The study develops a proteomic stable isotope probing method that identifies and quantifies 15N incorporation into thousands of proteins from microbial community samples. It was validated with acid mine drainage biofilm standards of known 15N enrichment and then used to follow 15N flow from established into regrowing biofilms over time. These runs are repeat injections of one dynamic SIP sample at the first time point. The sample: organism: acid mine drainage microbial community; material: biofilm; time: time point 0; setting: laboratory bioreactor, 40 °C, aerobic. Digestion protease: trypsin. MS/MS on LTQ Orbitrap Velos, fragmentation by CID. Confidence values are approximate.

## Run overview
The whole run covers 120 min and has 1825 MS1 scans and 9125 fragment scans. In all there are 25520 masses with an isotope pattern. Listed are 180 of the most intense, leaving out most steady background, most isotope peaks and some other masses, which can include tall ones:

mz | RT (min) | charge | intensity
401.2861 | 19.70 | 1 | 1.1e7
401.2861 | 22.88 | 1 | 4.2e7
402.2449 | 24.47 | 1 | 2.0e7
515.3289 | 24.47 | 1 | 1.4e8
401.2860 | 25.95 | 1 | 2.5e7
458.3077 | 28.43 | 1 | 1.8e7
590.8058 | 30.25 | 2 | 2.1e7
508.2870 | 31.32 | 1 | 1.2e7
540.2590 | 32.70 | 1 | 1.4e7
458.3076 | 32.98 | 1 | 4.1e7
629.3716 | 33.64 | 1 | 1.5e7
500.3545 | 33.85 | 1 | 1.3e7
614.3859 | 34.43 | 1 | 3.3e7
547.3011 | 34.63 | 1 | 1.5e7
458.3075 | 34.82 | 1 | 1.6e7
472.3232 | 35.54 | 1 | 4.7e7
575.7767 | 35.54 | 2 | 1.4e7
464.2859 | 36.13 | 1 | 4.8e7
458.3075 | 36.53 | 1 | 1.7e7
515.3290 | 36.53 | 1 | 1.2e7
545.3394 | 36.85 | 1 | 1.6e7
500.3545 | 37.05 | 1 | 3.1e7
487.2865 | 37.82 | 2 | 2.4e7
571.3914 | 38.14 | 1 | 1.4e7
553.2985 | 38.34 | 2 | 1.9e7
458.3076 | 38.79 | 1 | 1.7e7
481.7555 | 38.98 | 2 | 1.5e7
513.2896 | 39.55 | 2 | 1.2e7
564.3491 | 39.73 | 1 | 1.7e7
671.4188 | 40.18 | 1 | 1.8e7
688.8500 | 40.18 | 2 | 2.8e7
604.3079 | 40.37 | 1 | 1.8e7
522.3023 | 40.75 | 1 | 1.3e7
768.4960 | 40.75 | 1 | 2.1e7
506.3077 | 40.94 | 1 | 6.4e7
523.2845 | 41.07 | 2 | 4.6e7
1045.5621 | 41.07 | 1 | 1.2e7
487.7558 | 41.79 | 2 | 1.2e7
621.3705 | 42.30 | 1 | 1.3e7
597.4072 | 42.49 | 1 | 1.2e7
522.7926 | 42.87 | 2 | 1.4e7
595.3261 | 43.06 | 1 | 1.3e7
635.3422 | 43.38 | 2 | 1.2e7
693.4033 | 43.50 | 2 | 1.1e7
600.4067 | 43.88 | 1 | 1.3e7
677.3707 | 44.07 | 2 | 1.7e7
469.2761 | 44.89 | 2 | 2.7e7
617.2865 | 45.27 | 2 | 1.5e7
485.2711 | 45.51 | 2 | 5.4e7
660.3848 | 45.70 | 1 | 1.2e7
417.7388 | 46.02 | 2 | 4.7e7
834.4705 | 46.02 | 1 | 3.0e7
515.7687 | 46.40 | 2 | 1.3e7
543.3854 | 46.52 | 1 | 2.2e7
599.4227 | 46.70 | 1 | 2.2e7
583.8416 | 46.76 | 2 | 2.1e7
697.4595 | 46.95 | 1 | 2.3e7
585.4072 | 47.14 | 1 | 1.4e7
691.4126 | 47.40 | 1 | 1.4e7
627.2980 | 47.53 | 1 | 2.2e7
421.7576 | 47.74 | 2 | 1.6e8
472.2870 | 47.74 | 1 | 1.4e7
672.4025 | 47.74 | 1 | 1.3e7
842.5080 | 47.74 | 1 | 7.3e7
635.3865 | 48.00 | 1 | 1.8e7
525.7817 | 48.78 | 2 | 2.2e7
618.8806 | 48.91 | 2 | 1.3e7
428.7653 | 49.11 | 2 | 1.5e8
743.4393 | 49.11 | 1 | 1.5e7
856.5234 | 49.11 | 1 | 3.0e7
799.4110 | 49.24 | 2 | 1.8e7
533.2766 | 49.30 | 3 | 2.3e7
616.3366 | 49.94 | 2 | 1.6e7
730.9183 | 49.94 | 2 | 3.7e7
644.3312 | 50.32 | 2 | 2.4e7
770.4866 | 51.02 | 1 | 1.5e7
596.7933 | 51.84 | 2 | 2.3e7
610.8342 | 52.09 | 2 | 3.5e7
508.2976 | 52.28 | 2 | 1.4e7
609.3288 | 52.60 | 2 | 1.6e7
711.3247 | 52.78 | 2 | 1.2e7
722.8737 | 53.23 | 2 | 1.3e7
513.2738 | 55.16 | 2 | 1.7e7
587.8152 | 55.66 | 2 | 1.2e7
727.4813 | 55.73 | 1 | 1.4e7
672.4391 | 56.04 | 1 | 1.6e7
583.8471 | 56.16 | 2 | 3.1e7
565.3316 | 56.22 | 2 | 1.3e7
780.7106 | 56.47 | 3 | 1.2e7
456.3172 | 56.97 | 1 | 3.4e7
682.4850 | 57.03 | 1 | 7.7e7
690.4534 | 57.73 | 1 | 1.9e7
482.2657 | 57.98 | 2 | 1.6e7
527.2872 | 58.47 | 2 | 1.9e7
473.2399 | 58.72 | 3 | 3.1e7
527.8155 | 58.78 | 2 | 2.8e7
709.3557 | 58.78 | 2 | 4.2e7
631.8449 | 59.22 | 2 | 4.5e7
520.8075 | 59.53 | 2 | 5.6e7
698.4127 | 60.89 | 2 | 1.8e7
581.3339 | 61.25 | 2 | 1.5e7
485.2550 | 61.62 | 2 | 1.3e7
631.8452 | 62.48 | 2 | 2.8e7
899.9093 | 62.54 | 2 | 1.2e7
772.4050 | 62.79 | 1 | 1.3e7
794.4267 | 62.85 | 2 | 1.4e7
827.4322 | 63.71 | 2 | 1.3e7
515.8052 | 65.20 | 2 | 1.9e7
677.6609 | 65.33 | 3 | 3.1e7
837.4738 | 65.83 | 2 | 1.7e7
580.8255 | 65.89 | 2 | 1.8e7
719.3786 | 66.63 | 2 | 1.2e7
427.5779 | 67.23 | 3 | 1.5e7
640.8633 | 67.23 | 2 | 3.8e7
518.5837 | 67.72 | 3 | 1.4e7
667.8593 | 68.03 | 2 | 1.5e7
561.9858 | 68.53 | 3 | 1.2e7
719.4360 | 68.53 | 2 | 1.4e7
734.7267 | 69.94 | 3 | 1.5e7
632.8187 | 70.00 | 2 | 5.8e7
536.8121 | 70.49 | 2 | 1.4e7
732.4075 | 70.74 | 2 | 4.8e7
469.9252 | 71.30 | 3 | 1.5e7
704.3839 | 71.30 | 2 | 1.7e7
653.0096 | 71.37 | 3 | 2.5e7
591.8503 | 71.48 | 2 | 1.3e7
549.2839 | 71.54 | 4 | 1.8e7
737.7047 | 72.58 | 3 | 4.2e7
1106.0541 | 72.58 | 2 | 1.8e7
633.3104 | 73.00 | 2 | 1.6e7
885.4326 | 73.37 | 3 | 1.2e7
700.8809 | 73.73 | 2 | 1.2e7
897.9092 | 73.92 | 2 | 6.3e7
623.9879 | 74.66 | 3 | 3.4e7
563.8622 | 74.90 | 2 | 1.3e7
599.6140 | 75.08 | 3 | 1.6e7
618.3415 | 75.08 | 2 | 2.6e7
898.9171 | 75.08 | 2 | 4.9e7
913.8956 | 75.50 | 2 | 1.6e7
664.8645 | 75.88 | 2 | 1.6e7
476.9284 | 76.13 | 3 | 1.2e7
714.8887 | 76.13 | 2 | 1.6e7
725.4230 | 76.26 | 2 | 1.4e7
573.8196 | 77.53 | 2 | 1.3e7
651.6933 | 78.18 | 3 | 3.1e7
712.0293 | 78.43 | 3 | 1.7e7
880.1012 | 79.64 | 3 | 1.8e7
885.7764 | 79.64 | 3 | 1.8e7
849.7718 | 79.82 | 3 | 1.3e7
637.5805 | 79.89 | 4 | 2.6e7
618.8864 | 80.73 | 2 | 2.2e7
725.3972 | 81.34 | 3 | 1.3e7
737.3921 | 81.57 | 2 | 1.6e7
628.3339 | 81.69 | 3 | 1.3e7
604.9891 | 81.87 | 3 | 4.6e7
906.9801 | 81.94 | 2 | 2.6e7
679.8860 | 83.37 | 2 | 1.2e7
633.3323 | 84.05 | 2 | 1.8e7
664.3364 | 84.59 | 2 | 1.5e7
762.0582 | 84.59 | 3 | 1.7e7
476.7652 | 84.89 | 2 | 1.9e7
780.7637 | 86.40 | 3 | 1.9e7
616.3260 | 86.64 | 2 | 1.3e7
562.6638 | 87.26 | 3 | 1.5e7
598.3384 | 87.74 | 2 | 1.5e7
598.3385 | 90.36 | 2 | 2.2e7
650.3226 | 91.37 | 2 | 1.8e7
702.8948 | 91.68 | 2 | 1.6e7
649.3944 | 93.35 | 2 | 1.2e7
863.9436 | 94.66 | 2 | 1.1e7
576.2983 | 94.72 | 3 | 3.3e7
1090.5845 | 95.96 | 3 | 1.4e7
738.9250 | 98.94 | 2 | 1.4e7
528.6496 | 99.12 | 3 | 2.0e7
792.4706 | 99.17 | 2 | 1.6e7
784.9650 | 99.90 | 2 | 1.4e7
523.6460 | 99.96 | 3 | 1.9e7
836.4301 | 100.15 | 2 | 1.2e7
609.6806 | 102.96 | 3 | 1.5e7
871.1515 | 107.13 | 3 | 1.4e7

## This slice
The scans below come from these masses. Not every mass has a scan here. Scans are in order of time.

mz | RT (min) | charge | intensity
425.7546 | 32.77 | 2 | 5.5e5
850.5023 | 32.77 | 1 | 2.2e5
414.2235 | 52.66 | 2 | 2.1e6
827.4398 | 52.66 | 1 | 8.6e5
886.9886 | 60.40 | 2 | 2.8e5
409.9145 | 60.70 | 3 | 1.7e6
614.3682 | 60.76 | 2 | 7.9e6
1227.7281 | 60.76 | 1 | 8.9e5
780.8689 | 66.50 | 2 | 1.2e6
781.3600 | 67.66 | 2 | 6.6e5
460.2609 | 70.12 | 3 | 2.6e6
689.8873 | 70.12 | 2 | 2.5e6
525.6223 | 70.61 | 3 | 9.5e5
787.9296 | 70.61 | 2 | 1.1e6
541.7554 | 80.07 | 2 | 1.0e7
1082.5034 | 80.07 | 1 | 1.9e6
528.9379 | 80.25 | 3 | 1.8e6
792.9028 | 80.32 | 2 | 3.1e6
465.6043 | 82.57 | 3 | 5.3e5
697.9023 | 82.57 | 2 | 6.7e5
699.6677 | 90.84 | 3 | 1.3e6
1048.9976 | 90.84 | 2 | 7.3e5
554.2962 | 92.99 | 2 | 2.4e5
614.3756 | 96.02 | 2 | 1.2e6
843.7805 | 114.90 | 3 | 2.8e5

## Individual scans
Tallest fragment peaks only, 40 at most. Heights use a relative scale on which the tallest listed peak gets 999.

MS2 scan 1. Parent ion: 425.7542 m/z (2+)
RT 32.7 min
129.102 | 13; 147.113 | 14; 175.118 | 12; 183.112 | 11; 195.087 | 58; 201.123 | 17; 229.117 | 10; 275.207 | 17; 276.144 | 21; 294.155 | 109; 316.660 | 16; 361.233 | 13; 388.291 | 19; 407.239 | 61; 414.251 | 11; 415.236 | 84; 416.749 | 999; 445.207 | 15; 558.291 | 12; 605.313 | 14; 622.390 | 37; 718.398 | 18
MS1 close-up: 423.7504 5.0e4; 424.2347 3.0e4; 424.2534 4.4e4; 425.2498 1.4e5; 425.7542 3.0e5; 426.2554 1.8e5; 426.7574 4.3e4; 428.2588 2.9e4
Fragment matches:
147.113 y1
275.207 y2
388.291 y3
622.390 y5
361.233 y6(2+)
229.117 b2
129.102 y1-18
445.207 b4-18
558.291 b5-18
201.123 a2
416.749 prec-18(2+)
Match: EVAYIKK
Estimated probability: 85%

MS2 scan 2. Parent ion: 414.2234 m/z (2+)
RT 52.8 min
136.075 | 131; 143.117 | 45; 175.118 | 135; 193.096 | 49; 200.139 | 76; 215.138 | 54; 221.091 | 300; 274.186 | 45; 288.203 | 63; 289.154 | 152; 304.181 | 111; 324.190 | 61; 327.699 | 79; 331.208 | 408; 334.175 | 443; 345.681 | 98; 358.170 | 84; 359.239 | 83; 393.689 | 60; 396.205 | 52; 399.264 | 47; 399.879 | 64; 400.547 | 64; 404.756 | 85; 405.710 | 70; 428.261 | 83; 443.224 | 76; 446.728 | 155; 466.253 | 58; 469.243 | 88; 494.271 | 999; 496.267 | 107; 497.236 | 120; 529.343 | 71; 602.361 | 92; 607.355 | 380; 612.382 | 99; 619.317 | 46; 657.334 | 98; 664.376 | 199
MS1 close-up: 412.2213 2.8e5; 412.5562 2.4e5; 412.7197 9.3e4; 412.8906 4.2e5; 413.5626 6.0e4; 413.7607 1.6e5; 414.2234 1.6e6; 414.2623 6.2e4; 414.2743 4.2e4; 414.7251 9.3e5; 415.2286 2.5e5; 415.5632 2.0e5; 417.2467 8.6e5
Fragment matches:
175.118 y1
274.186 y2
331.208 y3
494.271 y4
607.355 y5
304.181 y5(2+)
664.376 y6
221.091 b2
334.175 b3
497.236 b4
193.096 a2
469.243 a4
405.710 prec-17(2+)
136.075 Y immonium
Match: YGIYGVR
Estimated probability: 99%

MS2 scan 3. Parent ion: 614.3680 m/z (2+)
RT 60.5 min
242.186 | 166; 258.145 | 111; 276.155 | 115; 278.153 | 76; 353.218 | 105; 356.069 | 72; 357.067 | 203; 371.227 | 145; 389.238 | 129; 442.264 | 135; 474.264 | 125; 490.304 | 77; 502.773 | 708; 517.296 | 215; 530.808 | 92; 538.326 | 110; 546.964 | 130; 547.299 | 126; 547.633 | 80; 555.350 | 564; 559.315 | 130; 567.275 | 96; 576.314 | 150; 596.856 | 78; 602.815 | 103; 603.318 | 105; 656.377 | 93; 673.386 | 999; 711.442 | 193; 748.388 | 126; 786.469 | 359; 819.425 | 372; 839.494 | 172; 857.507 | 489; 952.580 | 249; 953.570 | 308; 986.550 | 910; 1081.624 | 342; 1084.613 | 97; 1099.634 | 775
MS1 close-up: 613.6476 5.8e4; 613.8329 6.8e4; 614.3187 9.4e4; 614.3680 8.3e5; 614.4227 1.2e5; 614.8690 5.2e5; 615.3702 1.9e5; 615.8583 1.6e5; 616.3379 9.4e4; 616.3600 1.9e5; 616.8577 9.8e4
Fragment matches:
276.155 y2
389.238 y3
517.296 y4
673.386 y6
786.469 y7
857.507 y8
986.550 y9
1099.634 y10
242.186 b2
371.227 b3
442.264 b4
555.350 b5
711.442 b7
839.494 b8
952.580 b9
1081.624 b10
258.145 y2-18
353.218 b3-18
538.326 b5-17
Match: KLEALGVQIEK
Estimated probability: 99%

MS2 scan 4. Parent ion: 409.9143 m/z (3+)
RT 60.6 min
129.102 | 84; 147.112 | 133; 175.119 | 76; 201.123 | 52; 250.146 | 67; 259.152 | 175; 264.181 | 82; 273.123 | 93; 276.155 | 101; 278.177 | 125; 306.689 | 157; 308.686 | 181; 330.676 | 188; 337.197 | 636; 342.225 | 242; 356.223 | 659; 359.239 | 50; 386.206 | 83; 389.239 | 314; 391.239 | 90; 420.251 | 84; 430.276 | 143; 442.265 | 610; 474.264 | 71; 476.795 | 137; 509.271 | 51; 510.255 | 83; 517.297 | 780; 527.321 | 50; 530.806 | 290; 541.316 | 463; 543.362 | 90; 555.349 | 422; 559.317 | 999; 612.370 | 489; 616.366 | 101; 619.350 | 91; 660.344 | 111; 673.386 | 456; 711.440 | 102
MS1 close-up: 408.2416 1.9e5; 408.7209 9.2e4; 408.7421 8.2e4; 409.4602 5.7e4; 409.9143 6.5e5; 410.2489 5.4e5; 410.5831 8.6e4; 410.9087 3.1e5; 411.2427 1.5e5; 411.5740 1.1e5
Same neutral mass as scan 3, at another charge and at about the same time. Recurring here: scan 3's b4, b5, b7, y2, y3, y4 and y6.
Fragment matches:
147.112 y1
276.155 y2
389.239 y3
517.297 y4
259.152 y4(2+)
616.366 y5
308.686 y5(2+)
673.386 y6
337.197 y6(2+)
442.265 b4
555.349 b5
278.177 b5(2+)
612.370 b6
306.689 b6(2+)
711.440 b7
356.223 b7(2+)
420.251 b8(2+)
476.795 b9(2+)
541.316 b10(2+)
129.102 y1-18
250.146 y4-18(2+)
Match: KLEALGVQIEK
Estimated probability: 99%

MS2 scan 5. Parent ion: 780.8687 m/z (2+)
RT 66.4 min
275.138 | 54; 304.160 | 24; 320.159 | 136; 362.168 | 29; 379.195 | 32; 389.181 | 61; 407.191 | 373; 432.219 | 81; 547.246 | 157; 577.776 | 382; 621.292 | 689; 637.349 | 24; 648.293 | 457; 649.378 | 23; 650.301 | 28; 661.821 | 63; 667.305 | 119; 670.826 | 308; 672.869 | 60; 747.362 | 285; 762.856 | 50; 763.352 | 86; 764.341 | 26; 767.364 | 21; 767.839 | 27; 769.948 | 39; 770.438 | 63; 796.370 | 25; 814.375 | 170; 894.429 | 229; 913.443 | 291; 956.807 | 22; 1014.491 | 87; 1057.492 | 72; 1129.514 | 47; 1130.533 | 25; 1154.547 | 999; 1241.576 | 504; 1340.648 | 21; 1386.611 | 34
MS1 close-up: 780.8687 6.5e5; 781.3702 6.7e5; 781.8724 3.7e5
Fragment matches:
304.160 y2
432.219 y3
547.246 y4
648.293 y5
747.362 y6
894.429 y7
1057.492 y8
1154.547 y9
577.776 y9(2+)
1241.576 y10
621.292 y10(2+)
1340.648 y11
670.826 y11(2+)
320.159 b3
407.191 b4
667.305 b6
814.375 b7
913.443 b8
1014.491 b9
1129.514 b10
1386.611 b12
661.821 y11-18(2+)
389.181 b4-18
796.370 b7-18
379.195 a4
Match: GYVSPYFVTDQER
Estimated probability: 99%

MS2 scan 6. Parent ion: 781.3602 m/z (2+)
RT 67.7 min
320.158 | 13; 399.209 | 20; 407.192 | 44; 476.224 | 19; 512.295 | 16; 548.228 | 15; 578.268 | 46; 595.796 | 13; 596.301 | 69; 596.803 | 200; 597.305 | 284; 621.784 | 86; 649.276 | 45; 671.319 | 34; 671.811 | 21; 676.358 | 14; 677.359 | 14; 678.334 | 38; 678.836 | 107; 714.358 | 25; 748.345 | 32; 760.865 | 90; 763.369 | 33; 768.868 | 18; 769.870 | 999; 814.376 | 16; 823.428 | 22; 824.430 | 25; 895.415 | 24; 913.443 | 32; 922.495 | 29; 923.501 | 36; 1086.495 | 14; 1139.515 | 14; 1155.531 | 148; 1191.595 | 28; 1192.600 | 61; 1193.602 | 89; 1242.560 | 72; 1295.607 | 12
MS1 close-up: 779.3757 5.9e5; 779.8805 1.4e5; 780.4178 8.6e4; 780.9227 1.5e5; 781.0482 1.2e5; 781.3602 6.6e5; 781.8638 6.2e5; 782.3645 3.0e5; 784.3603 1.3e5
Against scan 5, the neutral mass is about 0.98 Da heavier. The peaks in common include scan 5's b3, b4, b7 and b8. Shifted by that mass: that scan's y4 to 548.228, y5 to 649.276, y6 to 748.345, y7 to 895.415, y9 to 1155.531.
Fragment matches:
548.228 y4
649.276 y5
748.345 y6
895.415 y7
1155.531 y9
578.268 y9(2+)
1242.560 y10
621.784 y10(2+)
671.319 y11(2+)
320.158 b3
407.192 b4
814.376 b7
913.443 b8
Match: GYVSPYFVTDQ(deam)ER
Estimated probability: 95%

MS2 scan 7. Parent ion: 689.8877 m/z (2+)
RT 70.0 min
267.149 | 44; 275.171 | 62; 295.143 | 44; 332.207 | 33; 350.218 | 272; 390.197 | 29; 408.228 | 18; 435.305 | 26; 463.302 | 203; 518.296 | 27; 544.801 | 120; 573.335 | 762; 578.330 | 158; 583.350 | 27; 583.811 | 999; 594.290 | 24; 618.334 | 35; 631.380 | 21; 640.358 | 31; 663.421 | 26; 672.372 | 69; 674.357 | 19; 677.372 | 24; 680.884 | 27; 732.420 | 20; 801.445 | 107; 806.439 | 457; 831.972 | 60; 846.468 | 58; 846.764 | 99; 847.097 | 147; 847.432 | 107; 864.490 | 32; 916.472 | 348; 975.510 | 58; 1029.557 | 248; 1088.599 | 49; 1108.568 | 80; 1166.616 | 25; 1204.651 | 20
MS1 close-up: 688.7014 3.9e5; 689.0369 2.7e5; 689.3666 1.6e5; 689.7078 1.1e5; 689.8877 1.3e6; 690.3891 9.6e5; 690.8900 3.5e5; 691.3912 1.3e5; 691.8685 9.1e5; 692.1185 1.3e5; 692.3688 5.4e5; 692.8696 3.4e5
Fragment matches:
573.335 y5
801.445 y7
916.472 y8
1029.557 y9
1166.616 y10
583.811 y10(2+)
640.358 y11(2+)
350.218 b3
463.302 b4
578.330 b5
806.439 b7
1204.651 b11
332.207 b3-18
435.305 a4
680.884 prec-18(2+)
Match: VIHIDIDPTSIR
Estimated probability: 99%

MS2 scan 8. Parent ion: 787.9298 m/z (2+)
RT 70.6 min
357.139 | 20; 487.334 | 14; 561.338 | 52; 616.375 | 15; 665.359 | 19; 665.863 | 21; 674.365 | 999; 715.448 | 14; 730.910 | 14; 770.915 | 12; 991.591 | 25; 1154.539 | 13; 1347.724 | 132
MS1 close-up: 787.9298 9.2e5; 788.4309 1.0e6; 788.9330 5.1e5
Fragment matches:
487.334 y4
616.375 y5
715.448 y6
Match: QKETMLEVEARLK
Estimated probability: 90%

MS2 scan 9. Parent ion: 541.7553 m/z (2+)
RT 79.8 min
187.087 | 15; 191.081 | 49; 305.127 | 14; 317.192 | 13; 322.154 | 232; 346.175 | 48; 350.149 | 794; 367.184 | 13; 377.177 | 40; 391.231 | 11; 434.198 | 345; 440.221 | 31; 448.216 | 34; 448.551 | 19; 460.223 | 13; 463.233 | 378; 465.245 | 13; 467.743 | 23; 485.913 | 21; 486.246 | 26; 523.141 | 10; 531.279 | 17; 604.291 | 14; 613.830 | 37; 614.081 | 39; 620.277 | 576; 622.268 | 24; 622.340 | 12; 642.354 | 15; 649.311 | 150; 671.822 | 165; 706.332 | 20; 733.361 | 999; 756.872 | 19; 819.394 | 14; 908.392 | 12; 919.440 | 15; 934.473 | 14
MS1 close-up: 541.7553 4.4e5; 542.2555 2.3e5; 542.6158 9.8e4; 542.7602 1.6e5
Fragment matches:
377.177 y3
434.198 y4
620.277 y5
733.361 y6
367.184 y6(2+)
919.440 y7
460.223 y7(2+)
350.149 b2
463.233 b3
649.311 b4
706.332 b5
908.392 b7
322.154 a2
486.246 internal WLW
Match: YWLWGSDR
Estimated probability: 99%

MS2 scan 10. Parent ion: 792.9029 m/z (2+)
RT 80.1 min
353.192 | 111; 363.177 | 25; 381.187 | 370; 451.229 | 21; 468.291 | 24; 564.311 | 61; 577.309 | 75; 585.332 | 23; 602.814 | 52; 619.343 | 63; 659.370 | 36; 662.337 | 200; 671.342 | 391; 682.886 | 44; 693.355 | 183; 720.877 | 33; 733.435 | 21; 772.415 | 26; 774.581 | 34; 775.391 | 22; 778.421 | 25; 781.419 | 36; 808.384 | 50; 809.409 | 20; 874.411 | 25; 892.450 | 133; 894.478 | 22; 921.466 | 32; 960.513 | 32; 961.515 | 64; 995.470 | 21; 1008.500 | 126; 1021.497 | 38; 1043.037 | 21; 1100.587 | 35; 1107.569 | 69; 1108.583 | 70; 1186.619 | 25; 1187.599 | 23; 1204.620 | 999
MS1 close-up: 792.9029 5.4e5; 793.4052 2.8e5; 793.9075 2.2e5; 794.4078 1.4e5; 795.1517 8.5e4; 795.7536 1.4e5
Fragment matches:
451.229 y3
564.311 y4
693.355 y5
808.384 y6
921.466 y7
1008.500 y8
1107.569 y9
1204.620 y10
602.814 y10(2+)
671.342 y11(2+)
720.877 y12(2+)
381.187 b4
577.309 b6
892.450 b9
1021.497 b10
1186.619 y10-18
1187.599 y10-17
662.337 y11-18(2+)
363.177 b4-18
353.192 a4
Match: SGVHPVSLDELFQ(deam)R
Estimated probability: 98%

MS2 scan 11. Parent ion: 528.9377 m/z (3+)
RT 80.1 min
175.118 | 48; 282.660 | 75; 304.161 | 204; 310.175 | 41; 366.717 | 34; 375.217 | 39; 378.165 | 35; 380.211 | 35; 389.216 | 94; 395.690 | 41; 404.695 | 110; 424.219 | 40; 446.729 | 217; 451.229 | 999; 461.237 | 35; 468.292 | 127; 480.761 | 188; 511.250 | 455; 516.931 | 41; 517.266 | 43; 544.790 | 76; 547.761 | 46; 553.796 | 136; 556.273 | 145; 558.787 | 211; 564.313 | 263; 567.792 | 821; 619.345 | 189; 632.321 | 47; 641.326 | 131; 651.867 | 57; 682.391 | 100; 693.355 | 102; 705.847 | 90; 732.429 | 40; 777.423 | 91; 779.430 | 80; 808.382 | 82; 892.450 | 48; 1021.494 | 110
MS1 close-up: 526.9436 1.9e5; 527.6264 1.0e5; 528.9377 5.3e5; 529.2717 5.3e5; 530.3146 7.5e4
Same neutral mass as scan 10, in a different charge state and at about the same time. Shared peaks include that scan's b9, b10, y3, y4, y5 and y6.
Fragment matches:
175.118 y1
304.161 y2
451.229 y3
564.313 y4
282.660 y4(2+)
693.355 y5
808.382 y6
404.695 y6(2+)
461.237 y7(2+)
777.423 b8
389.216 b8(2+)
892.450 b9
446.729 b9(2+)
1021.494 b10
511.250 b10(2+)
567.792 b11(2+)
641.326 b12(2+)
705.847 b13(2+)
395.690 y6-18(2+)
380.211 b8-18(2+)
558.787 b11-18(2+)
632.321 b12-18(2+)
Match: SGVHPVSLDELFQ(deam)R
Estimated probability: 99%

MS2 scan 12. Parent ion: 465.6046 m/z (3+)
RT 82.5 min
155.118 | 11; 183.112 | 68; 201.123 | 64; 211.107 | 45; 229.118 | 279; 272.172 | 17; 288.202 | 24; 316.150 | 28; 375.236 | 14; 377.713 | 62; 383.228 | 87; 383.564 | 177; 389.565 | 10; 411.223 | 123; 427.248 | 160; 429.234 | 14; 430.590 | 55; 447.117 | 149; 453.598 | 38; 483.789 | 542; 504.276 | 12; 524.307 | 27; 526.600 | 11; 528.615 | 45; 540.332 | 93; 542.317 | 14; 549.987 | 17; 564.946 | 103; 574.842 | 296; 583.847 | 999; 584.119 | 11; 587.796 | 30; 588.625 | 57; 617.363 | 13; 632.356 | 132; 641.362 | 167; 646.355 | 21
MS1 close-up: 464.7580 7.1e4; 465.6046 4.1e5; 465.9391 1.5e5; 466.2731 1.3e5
Fragment matches:
288.202 y2
375.236 y3
504.276 y4
617.363 y5
377.713 y6(2+)
427.248 y7(2+)
483.789 y8(2+)
540.332 y9(2+)
583.847 y10(2+)
389.565 y10(3+)
641.362 y11(2+)
229.118 b2
316.150 b3
429.234 b4
542.317 b5
574.842 y10-18(2+)
632.356 y11-18(2+)
211.107 b2-18
411.223 b4-18
524.307 b5-18
201.123 a2
Match: LDSILVHLESIR
Estimated probability: 99%

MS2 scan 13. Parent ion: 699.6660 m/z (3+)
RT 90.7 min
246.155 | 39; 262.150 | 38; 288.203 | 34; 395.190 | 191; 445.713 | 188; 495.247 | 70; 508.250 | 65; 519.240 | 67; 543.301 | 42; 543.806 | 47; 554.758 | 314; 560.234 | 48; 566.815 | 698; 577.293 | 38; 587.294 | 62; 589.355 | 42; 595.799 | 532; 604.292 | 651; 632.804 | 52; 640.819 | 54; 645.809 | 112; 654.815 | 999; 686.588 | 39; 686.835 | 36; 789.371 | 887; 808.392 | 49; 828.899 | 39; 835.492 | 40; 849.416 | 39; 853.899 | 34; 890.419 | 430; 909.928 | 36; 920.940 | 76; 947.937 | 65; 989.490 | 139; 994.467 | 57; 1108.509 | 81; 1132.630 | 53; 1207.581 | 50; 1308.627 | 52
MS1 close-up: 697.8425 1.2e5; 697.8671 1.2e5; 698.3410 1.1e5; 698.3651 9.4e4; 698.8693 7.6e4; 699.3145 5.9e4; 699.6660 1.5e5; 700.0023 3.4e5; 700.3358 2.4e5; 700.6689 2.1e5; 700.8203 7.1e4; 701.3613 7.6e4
Fragment matches:
262.150 y2
577.293 y5
789.371 y7
395.190 y7(2+)
989.490 y9
495.247 y9(2+)
519.240 b8(2+)
1108.509 b9
554.758 b9(2+)
1207.581 b10
604.292 b10(2+)
1308.627 b11
654.815 b11(2+)
853.899 b15(2+)
920.940 y16-18(2+)
645.809 b11-18(2+)
Match: THFDFLEFAVTPDSVESR
Estimated probability: 90%

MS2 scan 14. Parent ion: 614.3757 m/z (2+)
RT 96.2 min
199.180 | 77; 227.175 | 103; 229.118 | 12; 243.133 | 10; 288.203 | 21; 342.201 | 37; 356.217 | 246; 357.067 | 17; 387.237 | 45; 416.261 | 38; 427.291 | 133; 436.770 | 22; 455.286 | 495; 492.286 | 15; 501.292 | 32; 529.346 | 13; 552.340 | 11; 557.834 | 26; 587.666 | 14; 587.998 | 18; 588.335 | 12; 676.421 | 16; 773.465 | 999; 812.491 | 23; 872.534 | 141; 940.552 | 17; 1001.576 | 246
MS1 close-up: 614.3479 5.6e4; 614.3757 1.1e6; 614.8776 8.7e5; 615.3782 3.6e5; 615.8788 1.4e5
Fragment matches:
288.203 y2
416.261 y3
529.346 y4
773.465 y6
387.237 y6(2+)
872.534 y7
436.770 y7(2+)
1001.576 y8
501.292 y8(2+)
557.834 y9(2+)
227.175 b2
356.217 b3
455.286 b4
552.340 b5
812.491 b7
940.552 b8
492.286 y8-18(2+)
199.180 a2
427.291 a4
229.118 internal EV
243.133 internal LE
342.201 internal LEV
Match: ILEVPFLQLR
Estimated probability: 99%

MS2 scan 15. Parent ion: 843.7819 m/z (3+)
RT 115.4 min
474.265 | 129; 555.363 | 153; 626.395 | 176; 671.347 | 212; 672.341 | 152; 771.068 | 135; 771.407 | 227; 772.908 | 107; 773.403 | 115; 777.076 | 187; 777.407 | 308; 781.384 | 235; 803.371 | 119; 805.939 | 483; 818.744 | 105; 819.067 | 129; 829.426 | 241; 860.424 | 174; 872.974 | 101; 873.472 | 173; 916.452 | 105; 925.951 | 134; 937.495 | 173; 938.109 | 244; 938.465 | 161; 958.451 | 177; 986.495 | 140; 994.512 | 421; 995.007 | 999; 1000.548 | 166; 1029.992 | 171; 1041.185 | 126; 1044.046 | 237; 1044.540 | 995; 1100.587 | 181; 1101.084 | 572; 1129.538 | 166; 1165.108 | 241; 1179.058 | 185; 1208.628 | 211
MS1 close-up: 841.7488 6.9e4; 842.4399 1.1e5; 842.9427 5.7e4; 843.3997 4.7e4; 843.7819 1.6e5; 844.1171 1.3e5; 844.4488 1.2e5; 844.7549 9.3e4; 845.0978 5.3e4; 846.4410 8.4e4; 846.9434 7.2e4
Fragment matches:
772.908 y13(2+)
872.974 y15(2+)
937.495 y16(2+)
994.512 y17(2+)
1044.046 y18(2+)
1100.587 y19(2+)
773.403 y13(2+) 13C
873.472 y15(2+) 13C
995.007 y17(2+) 13C
1044.540 y18(2+) 13C
1101.084 y19(2+) 13C
Match: ISQLVNESLMLVTAPFSSHWLR as its M+1 isotope
Estimated probability: 45%
Close rivals: ISQLVN(deam)ESLMLVTAPFSSHWLR, probability 45%
The 1 Da shift has two readings: isotope or deamidation.

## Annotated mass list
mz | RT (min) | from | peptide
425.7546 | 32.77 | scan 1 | EVAYIKK
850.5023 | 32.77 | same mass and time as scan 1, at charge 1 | EVAYIKK
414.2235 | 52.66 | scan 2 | YGIYGVR
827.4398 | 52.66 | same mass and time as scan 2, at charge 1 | YGIYGVR
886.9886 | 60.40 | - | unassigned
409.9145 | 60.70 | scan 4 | KLEALGVQIEK
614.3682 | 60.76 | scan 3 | KLEALGVQIEK
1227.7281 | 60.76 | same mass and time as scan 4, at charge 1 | KLEALGVQIEK
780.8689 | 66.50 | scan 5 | GYVSPYFVTDQER
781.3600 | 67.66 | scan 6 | GYVSPYFVTDQ(deam)ER
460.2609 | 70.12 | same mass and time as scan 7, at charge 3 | VIHIDIDPTSIR
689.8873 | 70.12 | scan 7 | VIHIDIDPTSIR
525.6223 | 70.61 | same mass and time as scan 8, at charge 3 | QKETMLEVEARLK
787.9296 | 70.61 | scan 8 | QKETMLEVEARLK
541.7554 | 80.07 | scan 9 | YWLWGSDR
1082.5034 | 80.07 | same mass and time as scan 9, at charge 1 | YWLWGSDR
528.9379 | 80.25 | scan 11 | SGVHPVSLDELFQ(deam)R
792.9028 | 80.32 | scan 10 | SGVHPVSLDELFQ(deam)R
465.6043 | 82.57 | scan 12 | LDSILVHLESIR
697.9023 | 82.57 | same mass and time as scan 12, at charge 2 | LDSILVHLESIR
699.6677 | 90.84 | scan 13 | THFDFLEFAVTPDSVESR
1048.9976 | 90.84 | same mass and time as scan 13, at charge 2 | THFDFLEFAVTPDSVESR
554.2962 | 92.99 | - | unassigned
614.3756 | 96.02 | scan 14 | ILEVPFLQLR
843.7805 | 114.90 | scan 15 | ISQLVNESLMLVTAPFSSHWLR as its M+1 isotope (uncertain)